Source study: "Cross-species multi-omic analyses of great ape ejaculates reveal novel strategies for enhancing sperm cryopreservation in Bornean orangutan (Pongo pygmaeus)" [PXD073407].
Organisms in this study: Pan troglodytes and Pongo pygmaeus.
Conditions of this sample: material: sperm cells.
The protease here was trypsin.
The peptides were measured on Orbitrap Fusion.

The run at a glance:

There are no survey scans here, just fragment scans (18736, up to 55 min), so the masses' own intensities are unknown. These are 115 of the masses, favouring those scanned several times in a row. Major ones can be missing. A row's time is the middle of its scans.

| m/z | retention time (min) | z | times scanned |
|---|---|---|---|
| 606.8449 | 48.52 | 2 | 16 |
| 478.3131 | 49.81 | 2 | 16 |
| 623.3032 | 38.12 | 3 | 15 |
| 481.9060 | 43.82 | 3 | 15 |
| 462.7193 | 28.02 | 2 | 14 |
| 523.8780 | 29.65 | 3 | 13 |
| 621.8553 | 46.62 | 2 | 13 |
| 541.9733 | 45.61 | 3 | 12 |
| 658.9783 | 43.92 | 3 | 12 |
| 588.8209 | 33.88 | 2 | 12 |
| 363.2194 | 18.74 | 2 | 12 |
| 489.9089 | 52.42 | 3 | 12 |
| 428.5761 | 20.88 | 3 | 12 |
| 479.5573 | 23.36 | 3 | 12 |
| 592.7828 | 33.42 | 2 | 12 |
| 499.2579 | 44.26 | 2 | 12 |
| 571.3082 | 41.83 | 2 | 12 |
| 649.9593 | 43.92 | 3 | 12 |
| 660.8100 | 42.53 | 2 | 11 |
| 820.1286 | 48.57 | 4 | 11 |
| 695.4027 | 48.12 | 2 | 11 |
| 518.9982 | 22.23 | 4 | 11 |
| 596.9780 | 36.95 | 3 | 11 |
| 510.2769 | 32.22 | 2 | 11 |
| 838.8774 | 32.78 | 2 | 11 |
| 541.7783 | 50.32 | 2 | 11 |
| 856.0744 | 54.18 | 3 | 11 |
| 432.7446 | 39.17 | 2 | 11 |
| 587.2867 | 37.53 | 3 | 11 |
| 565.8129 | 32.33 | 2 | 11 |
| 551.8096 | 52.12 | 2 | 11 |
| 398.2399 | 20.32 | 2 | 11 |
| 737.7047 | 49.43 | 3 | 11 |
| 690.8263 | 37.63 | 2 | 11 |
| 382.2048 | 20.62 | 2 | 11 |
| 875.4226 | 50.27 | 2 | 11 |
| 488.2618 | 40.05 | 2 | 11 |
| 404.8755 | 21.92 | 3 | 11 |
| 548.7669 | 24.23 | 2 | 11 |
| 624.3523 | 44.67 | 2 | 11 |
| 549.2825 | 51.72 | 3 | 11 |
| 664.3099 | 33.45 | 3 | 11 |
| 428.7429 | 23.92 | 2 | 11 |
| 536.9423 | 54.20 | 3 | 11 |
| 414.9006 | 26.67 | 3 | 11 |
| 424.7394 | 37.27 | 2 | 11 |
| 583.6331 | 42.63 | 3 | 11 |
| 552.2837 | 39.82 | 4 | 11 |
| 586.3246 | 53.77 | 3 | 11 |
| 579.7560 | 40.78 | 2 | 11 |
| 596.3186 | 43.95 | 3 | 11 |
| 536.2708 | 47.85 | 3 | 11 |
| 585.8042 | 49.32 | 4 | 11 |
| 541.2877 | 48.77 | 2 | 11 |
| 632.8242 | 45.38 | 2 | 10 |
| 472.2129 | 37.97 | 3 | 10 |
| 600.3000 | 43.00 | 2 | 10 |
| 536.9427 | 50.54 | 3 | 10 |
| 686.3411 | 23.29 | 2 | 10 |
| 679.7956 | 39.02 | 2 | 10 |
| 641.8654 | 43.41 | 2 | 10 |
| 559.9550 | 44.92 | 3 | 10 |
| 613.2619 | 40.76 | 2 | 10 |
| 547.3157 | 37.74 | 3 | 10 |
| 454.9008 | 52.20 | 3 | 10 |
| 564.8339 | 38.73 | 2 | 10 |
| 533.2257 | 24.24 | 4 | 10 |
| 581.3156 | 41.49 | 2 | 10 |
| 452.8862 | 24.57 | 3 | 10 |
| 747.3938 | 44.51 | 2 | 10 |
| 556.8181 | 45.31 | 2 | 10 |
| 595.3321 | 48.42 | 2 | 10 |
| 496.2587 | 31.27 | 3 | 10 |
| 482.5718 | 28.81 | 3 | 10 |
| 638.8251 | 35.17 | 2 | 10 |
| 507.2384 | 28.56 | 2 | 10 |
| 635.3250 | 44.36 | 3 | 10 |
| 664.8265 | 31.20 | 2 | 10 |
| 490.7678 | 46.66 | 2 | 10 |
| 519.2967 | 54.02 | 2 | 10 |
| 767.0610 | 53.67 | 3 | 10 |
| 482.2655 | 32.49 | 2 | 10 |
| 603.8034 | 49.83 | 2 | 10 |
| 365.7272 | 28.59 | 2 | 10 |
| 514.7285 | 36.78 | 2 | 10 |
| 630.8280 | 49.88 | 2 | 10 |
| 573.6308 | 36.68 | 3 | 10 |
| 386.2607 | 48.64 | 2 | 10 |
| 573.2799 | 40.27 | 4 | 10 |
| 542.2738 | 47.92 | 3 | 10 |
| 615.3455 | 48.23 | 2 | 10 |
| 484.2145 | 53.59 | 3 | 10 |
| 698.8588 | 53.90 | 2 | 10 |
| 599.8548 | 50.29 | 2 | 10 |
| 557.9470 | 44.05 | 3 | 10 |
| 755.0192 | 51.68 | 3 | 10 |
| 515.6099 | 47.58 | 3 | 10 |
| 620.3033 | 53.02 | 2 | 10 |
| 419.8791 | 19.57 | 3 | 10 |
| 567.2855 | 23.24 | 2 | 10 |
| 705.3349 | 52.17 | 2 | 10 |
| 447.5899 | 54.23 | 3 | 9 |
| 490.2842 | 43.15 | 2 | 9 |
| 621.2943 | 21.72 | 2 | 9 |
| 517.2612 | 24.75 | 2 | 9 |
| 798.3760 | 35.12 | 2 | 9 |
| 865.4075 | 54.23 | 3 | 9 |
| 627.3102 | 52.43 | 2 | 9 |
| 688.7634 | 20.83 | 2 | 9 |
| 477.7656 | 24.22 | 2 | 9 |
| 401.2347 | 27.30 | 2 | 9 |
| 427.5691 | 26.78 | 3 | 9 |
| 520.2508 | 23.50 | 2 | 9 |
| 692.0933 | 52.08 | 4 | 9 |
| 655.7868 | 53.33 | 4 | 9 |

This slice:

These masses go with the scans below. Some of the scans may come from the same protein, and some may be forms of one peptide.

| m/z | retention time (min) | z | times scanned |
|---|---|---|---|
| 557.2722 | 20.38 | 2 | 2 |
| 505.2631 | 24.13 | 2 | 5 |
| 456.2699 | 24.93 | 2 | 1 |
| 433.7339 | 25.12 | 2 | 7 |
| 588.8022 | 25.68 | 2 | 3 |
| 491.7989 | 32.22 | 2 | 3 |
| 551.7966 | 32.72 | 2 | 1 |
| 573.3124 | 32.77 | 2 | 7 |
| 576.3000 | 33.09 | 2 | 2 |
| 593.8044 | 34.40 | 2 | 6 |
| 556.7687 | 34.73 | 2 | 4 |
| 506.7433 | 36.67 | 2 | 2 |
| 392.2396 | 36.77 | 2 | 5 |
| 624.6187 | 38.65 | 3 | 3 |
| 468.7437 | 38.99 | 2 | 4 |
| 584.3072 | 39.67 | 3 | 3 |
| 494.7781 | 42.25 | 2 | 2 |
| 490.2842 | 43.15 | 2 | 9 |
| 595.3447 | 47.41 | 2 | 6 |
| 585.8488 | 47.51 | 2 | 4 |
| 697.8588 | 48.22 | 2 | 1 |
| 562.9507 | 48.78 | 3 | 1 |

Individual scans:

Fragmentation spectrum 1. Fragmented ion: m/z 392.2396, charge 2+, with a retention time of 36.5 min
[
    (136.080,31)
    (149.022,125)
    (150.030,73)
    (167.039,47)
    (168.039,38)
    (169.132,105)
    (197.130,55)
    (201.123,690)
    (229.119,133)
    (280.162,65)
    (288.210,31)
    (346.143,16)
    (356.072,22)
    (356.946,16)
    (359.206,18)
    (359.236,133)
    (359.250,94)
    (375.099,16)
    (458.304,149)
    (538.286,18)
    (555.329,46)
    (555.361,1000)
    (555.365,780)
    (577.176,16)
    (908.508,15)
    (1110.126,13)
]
Fragment matches: 359.236 is y3 +ALR | 458.304 is y4 +V | 555.361 is y5 +P | 229.119 is b2 +DL | 201.123 is a2 | 169.132 is int(PV-CO) | 197.130 is int(PV)
Sequence: DLPVALR - very likely, 85%; else another sequence or form - long shot, 15%
Source protein: Angiotensin-converting enzyme (ACE, Q9GLN7, Pan troglodytes)

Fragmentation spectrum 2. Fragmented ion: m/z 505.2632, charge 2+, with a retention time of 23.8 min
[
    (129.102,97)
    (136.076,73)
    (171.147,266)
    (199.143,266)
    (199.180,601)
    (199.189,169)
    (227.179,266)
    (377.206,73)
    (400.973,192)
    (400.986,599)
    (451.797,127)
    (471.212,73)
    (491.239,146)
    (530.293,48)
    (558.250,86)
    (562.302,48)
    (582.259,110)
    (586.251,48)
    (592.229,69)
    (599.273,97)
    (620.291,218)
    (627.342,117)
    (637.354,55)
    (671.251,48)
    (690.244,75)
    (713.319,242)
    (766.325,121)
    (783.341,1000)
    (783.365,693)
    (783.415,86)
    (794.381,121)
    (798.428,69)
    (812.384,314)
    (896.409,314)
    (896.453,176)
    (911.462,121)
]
Fragment matches: 377.206 is y3 +TEK | 491.239 is y4 +N | 620.291 is y5 +E | 783.341 is y6 +Y | 896.453 is y7 +L | 227.179 is b2 +LL | 129.102 is y1-H2O | 766.325 is y6-NH3 | 199.180 is a2 | 136.076 is imm. Y
Sequence: LLYENTEK - near certain, 99%
Source protein: Testis specific 10 (TSGA10, H2R2D3, Pan troglodytes)

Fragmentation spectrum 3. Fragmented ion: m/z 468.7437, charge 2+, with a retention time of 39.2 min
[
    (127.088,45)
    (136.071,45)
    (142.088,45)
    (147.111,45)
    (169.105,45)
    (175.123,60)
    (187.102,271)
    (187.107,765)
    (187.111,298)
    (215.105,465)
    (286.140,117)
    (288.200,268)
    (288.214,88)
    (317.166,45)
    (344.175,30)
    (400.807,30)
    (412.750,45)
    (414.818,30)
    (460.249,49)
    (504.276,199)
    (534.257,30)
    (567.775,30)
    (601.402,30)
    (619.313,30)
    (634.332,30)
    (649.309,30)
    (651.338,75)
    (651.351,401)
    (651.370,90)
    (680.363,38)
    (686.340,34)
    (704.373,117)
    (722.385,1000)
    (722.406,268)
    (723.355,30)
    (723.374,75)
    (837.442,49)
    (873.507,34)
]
Fragment matches: 288.200 is y2 +LR | 504.276 is y4 +TD | 651.351 is y5 +F | 722.385 is y6 +A | 215.105 is b2 +DV | 286.140 is b3 +A | 534.257 is b5 +FT | 634.332 is y5-NH3 | 317.166 is y5-H2O 2+ | 704.373 is y6-H2O | 187.107 is a2
Sequence: DVAFTDLR - near certain, 99%
Source protein: Testis specific 10 (TSGA10, H2R2D3, Pan troglodytes)

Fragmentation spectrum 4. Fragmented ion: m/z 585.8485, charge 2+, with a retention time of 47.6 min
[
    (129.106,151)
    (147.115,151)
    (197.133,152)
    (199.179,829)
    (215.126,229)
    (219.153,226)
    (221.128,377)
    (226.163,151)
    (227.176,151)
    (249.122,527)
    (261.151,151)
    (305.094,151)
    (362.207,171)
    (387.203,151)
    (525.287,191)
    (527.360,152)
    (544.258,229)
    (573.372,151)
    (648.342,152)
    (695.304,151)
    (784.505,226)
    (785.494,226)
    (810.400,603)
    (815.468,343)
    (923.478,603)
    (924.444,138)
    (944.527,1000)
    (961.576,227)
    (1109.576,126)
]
Fragment matches: 147.115 is y1 +K | 527.360 is y5 | 784.505 is y8 +SGI | 944.527 is y9 +C[+57.0215] | 227.176 is b2 +LI | 387.203 is b3 +C[+57.0215] | 199.179 is a2 | 305.094 is int(C[+57.0215]SG)
Sequence: LIC[+57.0215]SGIIGLPK - very likely, 90%
Source protein: Fertilin alpha protein (O19057, Pongo pygmaeus)

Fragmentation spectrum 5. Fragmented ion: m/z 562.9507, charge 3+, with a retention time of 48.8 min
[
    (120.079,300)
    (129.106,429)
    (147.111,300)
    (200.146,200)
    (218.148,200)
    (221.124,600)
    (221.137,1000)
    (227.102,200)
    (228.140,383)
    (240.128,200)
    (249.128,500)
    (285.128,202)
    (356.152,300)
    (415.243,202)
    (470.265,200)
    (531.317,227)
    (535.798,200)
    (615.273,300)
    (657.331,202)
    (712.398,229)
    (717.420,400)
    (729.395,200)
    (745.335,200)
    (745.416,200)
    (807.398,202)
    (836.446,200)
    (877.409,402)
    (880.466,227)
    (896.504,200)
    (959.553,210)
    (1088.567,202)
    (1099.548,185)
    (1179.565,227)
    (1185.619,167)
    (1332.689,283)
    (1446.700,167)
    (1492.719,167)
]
Fragment matches: none made
Sequence: none found

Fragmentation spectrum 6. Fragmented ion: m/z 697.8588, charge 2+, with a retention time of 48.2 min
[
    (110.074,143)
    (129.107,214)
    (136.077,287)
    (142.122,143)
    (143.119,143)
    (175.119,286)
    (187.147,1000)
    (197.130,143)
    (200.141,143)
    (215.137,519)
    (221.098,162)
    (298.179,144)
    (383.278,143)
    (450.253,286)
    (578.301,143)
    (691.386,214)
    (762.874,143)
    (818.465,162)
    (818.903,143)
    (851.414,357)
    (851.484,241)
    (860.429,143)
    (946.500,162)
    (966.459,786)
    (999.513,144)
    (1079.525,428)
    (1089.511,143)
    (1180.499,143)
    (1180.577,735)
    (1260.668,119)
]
Fragment matches: 175.119 is y1 +R | 450.253 is y3 +FQ | 578.301 is y4 +Q | 851.414 is y6 +C[+71.0371]V | 966.459 is y7 +D | 1079.525 is y8 +I | 1180.577 is y9 +T | 215.137 is b2 +TL | 197.130 is b2-H2O | 298.179 is b3-H2O | 187.147 is a2
Sequence: TLTIDC[+71.0371]VQFQR - likely, 75%; else another sequence or form - long shot, 25%
Source protein: Carnitine O-palmitoyltransferase 2, mitochondrial (CPT2, H2PZ20, Pan troglodytes), if the peptide is right

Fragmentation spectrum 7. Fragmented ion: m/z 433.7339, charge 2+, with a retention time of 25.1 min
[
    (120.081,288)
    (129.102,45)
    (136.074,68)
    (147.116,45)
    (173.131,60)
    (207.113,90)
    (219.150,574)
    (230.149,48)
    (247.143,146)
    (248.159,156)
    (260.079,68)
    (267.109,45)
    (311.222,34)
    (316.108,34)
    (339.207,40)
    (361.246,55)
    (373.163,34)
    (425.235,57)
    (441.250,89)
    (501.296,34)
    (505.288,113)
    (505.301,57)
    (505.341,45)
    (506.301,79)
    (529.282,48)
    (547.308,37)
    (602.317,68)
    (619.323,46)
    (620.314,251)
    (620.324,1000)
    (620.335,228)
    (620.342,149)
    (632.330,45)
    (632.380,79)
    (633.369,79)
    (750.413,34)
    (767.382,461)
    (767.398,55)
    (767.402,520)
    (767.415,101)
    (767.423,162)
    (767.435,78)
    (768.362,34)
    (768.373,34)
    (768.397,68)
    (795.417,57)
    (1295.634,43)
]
Fragment matches: 248.159 is y2 +TK | 361.246 is y3 +I | 505.301 is y5 +GS | 620.324 is y6 +D | 767.398 is y7 +F | 247.143 is b2 +VF | 129.102 is y1-H2O | 230.149 is y2-H2O | 602.317 is y6-H2O | 219.150 is a2 | 120.081 is imm. F
Sequence: VFDGSITK - near certain, 99%
Source protein: Angiotensin-converting enzyme (ACE, Q9GLN7, Pan troglodytes)

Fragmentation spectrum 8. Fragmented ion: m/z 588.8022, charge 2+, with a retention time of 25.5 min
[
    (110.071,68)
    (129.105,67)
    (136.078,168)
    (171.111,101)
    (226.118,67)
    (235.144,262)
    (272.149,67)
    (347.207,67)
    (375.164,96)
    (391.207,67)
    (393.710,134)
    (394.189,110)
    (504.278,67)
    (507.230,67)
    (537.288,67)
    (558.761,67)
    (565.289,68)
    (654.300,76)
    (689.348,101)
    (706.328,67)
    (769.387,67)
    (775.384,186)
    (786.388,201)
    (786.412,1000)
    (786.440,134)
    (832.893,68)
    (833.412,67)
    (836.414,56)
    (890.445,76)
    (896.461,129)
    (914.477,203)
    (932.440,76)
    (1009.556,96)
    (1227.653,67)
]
Fragment matches: 504.278 is y4 | 689.348 is y6 +GQ | 393.710 is y7 2+ +P | 914.477 is y8 +Q | 786.412 is b7 | 896.461 is y8-H2O | 769.387 is b7-NH3 | 235.144 is a2 | 226.118 is int(QP) | 136.078 is imm. Y
Sequence: VYQPGQITDR - near certain, 99%
Source protein: EF-hand domain-containing family member C2 (EFHC2, H2QYH8, Pan troglodytes)

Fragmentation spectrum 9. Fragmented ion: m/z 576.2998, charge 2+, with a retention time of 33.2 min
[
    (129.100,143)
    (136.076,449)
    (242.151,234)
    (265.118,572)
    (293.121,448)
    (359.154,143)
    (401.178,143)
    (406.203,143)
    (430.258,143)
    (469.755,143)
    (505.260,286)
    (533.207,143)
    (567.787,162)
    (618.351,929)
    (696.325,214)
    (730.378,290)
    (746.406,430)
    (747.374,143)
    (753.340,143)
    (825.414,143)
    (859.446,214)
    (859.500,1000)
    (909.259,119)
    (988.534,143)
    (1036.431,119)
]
Fragment matches: 505.260 is y4 | 618.351 is y5 +L | 746.406 is y6 +Q | 859.500 is y7 +L | 430.258 is y7 2+ | 988.534 is y8 +E | 293.121 is b2 +YE | 406.203 is b3 +L | 730.378 is b6-H2O | 265.118 is a2 | 567.787 is parent-NH3 2+ | 242.151 is int(LQ) | 136.076 is imm. Y
Sequence: YELQLTQEK - near certain, 99%
Source protein: Testis specific 10 (TSGA10, H2R2D3, Pan troglodytes)

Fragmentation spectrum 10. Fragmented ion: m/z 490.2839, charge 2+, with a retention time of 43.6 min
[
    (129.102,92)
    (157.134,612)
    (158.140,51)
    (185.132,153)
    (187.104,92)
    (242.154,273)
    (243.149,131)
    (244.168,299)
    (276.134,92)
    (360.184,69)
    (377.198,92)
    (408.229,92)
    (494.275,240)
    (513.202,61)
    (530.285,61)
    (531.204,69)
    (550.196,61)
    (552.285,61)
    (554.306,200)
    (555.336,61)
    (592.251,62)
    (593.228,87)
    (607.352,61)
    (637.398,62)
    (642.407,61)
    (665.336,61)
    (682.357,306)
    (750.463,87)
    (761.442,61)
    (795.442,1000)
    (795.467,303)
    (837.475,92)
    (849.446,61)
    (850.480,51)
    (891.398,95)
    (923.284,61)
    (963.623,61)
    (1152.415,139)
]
Fragment matches: 244.168 is y2 +PK | 554.306 is y4 +FY | 682.357 is y5 +Q | 795.442 is y6 +L | 185.132 is b2 +AI | 129.102 is y1-H2O | 665.336 is y5-NH3 | 555.336 is b5-H2O | 157.134 is a2 | 242.154 is int(LQ) | 552.285 is int(LQFY) | 158.140 is a2 isotope
Sequence: AILQFYPK - near certain, 98%
Source protein: Angiotensin-converting enzyme (ACE, Q9GLN7, Pan troglodytes)

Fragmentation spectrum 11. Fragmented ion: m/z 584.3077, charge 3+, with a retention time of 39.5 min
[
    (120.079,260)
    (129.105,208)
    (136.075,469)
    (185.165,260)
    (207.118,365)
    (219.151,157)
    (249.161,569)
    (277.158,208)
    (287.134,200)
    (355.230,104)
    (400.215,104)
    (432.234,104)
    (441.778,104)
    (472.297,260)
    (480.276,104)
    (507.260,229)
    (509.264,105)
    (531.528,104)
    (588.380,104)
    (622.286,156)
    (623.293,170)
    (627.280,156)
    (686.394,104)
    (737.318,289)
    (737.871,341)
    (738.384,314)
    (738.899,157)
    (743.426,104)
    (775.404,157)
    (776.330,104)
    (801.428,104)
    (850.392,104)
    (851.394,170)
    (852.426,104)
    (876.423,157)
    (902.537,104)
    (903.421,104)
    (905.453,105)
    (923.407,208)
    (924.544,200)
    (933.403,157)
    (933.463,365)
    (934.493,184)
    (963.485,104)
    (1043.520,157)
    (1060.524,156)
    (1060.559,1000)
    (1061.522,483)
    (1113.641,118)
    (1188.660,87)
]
Fragment matches: 507.260 is y4 | 622.286 is y5 +D | 737.318 is y6 +D | 850.392 is y7 +L | 963.485 is y8 +L | 1060.559 is y9 +P | 1188.660 is y10 +K | 277.158 is b2 +YL | 432.234 is y3-H2O | 1043.520 is y9-NH3 | 249.161 is a2 | 287.134 is int(SAQ) | 400.215 is int(LSAQ) | 120.079 is imm. F | 136.075 is imm. Y
Sequence: YLSAQKPLLDDGQFR - near certain, 99%
Source protein: Carnitine O-palmitoyltransferase 2, mitochondrial (CPT2, H2PZ20, Pan troglodytes)

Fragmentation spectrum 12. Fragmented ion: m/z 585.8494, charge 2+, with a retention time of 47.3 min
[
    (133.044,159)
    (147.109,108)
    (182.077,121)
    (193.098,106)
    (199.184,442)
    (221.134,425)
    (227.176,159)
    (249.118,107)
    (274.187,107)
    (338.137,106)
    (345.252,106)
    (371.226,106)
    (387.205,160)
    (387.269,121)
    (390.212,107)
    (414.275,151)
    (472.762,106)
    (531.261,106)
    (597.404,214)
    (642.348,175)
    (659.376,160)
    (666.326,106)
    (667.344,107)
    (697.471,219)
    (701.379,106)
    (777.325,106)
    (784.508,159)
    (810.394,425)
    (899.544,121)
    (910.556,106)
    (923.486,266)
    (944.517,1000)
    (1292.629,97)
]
The same precursor as scan 4 and at about the same time. Shared peaks include that scan's b2, b3, y8 and y9.
Fragment matches: 414.275 is y4 | 697.471 is y7 +GII | 784.508 is y8 +S | 944.517 is y9 +C[+57.0215] | 472.762 is y9 2+ | 227.176 is b2 +LI | 387.205 is b3 +C[+57.0215] | 531.261 is b5 +SG | 199.184 is a2 | 133.044 is imm. C(cam)
Sequence: LIC[+57.0215]SGIIGLPK - near certain, 99%
Source protein: Fertilin alpha protein (O19057, Pongo pygmaeus)

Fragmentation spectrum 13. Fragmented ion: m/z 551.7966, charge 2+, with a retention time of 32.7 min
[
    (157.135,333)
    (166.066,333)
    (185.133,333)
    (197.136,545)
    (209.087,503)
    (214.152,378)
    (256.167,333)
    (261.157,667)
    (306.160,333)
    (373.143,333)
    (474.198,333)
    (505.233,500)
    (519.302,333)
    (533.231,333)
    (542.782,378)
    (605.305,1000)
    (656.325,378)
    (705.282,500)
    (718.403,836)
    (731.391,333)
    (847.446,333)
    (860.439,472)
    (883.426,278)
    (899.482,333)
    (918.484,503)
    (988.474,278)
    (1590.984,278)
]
Fragment matches: 605.305 is y5 | 718.403 is y6 +I | 847.446 is y7 +E | 918.484 is y8 +A | 185.133 is b2 +LA | 256.167 is b3 +A | 899.482 is b8 | 157.135 is a2
Sequence: LAAEILC[+57.0215]QGK - near certain, 99%
Source protein: Immunity related GTPase cinema (IRGC, H2QGI1, Pan troglodytes)

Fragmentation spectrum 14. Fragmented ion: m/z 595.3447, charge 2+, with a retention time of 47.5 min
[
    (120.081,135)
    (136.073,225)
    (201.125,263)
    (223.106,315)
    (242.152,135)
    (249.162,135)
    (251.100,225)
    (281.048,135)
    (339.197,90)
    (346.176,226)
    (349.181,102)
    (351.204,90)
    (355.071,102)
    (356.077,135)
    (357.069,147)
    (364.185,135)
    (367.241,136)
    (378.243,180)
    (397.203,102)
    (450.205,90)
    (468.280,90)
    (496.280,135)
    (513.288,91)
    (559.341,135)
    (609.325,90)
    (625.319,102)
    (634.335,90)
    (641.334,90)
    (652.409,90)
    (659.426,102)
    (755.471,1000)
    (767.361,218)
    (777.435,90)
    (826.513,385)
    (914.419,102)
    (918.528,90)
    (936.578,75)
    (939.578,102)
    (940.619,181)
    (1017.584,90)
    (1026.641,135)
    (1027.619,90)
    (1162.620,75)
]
Fragment matches: 559.341 is y5 | 755.471 is y7 +PV | 378.243 is y7 2+ | 826.513 is y8 +A | 939.578 is y9 +L | 251.100 is b2 +YS | 364.185 is b3 +L | 346.176 is b3-H2O | 223.106 is a2 | 136.073 is imm. Y
Sequence: YSLAPVAVELK - very likely, 90%
Source protein: Phosphoglycerate kinase (CK820_G0007374, A0A2J8P0U4, Pan troglodytes)

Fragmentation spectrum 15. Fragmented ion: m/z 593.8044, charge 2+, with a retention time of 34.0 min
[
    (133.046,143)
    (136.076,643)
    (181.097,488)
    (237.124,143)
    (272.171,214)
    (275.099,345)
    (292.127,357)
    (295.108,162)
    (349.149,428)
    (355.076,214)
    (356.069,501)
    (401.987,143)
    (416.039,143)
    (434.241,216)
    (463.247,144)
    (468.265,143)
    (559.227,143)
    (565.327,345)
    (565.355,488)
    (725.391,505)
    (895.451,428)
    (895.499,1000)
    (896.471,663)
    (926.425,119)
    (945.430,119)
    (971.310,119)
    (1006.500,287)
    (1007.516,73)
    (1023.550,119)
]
Fragment matches: 272.171 is y2 +PR | 565.355 is y5 +PPV | 895.499 is y8 +GLC[+57.0215] | 1023.550 is y9 +Q | 292.127 is b2 +YQ | 349.149 is b3 +G | 1006.500 is y9-NH3 | 275.099 is b2-NH3 | 136.076 is imm. Y
Sequence: YQGLC[+57.0215]PPVPR - near certain, 99%
Source protein: Angiotensin-converting enzyme (ACE, Q9GLN7, Pan troglodytes)

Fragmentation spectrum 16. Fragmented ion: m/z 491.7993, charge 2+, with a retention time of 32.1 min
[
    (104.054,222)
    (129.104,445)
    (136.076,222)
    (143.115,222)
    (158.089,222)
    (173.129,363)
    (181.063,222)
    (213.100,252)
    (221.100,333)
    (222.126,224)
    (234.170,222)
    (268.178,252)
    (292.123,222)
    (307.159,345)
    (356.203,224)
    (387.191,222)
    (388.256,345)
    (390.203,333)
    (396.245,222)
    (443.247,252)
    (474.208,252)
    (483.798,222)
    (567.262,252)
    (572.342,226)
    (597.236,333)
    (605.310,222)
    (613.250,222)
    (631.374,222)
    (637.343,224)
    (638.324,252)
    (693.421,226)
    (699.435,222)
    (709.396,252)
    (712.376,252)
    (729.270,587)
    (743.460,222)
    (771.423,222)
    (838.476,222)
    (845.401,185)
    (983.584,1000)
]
Fragment matches: none made
Sequence: no confident match

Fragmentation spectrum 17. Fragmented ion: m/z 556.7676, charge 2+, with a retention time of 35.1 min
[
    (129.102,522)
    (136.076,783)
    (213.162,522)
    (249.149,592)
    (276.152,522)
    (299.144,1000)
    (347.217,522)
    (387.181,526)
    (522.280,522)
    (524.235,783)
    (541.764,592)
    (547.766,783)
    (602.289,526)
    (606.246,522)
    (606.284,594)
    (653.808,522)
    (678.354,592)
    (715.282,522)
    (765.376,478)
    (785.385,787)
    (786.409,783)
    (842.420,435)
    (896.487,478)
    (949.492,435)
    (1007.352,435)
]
Fragment matches: none made
Sequence: no reliable match

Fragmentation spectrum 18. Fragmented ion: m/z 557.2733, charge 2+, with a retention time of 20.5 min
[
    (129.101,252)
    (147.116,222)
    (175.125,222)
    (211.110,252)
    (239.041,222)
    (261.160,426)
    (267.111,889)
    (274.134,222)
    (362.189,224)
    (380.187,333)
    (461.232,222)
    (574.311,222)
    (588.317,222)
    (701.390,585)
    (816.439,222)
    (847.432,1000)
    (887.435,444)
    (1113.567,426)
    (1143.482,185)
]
Fragment matches: 261.160 is y2 +NK | 461.232 is y4 +AE | 574.311 is y5 +L | 847.432 is y7 +LC[+57.0215] | 267.111 is b2 +EH | 380.187 is b3 +L | 129.101 is y1-H2O | 362.189 is b3-H2O
Sequence: EHLC[+57.0215]LAENK - near certain, 99%
Source protein: Testis specific 10 (TSGA10, H2R2D3, Pan troglodytes)

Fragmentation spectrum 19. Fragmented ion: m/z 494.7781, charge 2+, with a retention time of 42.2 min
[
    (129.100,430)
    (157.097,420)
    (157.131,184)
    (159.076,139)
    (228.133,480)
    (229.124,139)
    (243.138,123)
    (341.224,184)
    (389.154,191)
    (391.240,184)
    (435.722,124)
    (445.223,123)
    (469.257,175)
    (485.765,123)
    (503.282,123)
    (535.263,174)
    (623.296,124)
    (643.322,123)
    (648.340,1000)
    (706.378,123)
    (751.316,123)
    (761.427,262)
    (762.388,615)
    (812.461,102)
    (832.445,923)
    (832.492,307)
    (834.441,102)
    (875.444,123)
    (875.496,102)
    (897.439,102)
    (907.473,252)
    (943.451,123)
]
Fragment matches: 535.263 is y4 | 648.340 is y5 +L | 761.427 is y6 +L | 832.445 is y7 +A | 157.097 is b2 +GV | 228.133 is b3 +A | 341.224 is b4 +L | 129.100 is a2 | 485.765 is parent-H2O 2+
Sequence: GVALLC[+57.0215]DIK - very likely, 95%
Source protein: DNAH8 isoform 1 (CK820_G0007136, A0A2J8NZF7, Pan troglodytes)

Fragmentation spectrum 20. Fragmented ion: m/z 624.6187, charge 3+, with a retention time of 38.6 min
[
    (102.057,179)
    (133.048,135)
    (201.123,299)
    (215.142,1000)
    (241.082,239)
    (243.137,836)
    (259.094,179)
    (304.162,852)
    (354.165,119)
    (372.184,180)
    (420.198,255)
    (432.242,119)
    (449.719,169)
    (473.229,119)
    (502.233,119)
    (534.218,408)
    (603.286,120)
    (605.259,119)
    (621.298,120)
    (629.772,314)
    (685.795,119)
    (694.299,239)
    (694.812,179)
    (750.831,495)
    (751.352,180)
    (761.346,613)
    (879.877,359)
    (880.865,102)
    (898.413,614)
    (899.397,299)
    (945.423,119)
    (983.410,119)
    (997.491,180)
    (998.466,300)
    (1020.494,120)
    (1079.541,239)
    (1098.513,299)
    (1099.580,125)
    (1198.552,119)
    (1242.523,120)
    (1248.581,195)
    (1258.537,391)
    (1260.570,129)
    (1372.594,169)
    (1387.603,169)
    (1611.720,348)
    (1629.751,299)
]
Fragment matches: 304.162 is y2 +ER | 534.218 is y4 +DD | 761.346 is y6 +NL | 898.413 is y7 +H | 1098.513 is y9 +TV | 1258.537 is y10 +C[+57.0215] | 629.772 is y10 2+ | 1387.603 is y11 +E | 694.299 is y11 2+ | 750.831 is y12 2+ +L | 879.877 is y14 2+ +EE | 243.137 is b2 +IE | 372.184 is b3 +E | 259.094 is y4-NH3 2+ | 685.795 is y11-NH3 2+ | 1611.720 is y13-H2O | 354.165 is b3-H2O | 215.142 is a2 | 201.123 is int(TV)
Sequence: IEELEC[+57.0215]TVHNLDDER - near certain, 99%
Source protein: Testis specific 10 (TSGA10, H2R2D3, Pan troglodytes)

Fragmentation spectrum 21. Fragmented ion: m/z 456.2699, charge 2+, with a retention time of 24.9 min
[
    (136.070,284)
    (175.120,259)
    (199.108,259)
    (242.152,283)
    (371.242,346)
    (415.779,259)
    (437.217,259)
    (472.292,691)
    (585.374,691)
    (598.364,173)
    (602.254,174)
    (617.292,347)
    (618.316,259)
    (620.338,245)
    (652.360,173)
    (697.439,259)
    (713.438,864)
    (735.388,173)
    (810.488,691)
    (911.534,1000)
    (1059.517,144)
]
Fragment matches: 175.120 is y1 +R | 371.242 is y3 +PV | 472.292 is y4 +T | 585.374 is y5 +L | 713.438 is y6 +Q | 810.488 is y7 +P | 199.108 is b2 +TP | 620.338 is b6-H2O | 911.534 is parent | 242.152 is int(QL)
Sequence: TPQLTPVR - near certain, 99%
Source protein: SPATA31A1 isoform 1 (CK820_G0054372, A0A2J8IPK3, Pan troglodytes)

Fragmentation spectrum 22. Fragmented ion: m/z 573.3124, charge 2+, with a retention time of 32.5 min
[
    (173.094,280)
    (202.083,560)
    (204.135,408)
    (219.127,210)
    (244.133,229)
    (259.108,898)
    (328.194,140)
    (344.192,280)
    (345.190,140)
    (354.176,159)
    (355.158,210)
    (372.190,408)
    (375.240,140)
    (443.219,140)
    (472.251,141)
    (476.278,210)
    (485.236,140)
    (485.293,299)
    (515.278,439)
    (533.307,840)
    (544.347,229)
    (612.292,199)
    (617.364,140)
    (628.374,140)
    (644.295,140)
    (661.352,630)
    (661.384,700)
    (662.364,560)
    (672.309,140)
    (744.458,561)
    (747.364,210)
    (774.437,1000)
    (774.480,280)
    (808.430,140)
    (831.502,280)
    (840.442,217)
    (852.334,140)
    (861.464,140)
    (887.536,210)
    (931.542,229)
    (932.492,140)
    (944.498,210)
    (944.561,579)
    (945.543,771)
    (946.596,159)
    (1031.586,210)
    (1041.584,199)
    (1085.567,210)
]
Fragment matches: 375.240 is y3 +SIR | 476.278 is y4 +T | 533.307 is y5 +G | 661.352 is y6 +Q | 774.437 is y7 +L | 887.536 is y8 +L | 944.561 is y9 +G | 1031.586 is y10 +S | 202.083 is b2 +NS | 259.108 is b3 +G | 372.190 is b4 +L | 354.176 is b4-H2O | 355.158 is b4-NH3 | 344.192 is a4
Sequence: NSGLLQGTSIR - very likely, 90%
Source protein: EF-hand domain-containing family member C2 (EFHC2, H2QYH8, Pan troglodytes)

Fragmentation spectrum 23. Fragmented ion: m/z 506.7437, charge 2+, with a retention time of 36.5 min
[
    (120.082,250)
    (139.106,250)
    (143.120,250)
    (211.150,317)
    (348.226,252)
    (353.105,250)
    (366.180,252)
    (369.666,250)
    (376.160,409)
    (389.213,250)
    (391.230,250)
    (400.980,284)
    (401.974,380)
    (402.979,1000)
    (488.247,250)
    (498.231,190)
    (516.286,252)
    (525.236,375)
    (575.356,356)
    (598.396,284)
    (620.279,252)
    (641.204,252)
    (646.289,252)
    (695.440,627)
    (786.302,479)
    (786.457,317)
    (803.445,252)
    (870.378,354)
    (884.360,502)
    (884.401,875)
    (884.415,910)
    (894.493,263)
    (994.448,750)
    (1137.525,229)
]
Fragment matches: none made
Sequence: unassigned

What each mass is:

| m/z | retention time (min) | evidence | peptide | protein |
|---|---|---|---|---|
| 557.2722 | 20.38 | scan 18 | EHLC[+57.0215]LAENK | TSGA10 |
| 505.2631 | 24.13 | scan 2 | LLYENTEK | TSGA10 |
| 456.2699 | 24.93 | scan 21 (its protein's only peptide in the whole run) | TPQLTPVR | SPATA31A1 isoform 1 (A0A2J8IPK3) (rests on one peptide) |
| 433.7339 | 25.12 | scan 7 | VFDGSITK | ACE |
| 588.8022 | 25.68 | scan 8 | VYQPGQITDR | EFHC2 |
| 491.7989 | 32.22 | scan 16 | unknown | - |
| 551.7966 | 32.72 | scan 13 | LAAEILC[+57.0215]QGK | IRGC |
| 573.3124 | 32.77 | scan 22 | NSGLLQGTSIR | EFHC2 |
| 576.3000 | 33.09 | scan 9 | YELQLTQEK | TSGA10 |
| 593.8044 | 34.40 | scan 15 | YQGLC[+57.0215]PPVPR | ACE |
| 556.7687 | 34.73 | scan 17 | unknown | - |
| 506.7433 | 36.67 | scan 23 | unknown | - |
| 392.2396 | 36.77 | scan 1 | DLPVALR | ACE |
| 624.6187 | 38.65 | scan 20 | IEELEC[+57.0215]TVHNLDDER | TSGA10 |
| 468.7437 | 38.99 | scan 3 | DVAFTDLR | TSGA10 |
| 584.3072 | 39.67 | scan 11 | YLSAQKPLLDDGQFR | CPT2 |
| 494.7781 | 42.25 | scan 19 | GVALLC[+57.0215]DIK | DNAH8 isoform 1 (A0A2J8NZF7) |
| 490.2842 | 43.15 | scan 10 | AILQFYPK | ACE |
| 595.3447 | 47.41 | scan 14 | YSLAPVAVELK | Phosphoglycerate kinase (A0A2J8P0U4) |
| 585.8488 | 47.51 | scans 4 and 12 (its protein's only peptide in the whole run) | LIC[+57.0215]SGIIGLPK | Fertilin alpha protein (O19057) (rests on one peptide) |
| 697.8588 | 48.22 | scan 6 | TLTIDC[+71.0371]VQFQR (uncertain) | CPT2, if the peptide is right |
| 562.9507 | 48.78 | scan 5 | unknown | - |

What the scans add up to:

- Scans 1, 7, 10 and 15: 4 peptides of Angiotensin-converting enzyme (ACE, Q9GLN7, Pan troglodytes). These scans cover residues 795-802, 999-1005, 1074-1081 and 1095-1104 of its 1304 residues.
- Scans 2, 3, 9, 18 and 20: 5 peptides of Testis specific 10 (TSGA10, H2R2D3, Pan troglodytes). These scans cover residues 106-113, 144-158, 205-212, 226-234 and 597-605 of its 698 residues.
- Scans 8 and 22: 2 peptides of EF-hand domain-containing family member C2 (EFHC2, H2QYH8, Pan troglodytes). These scans cover residues 122-132 and 292-301 of its 749 residues.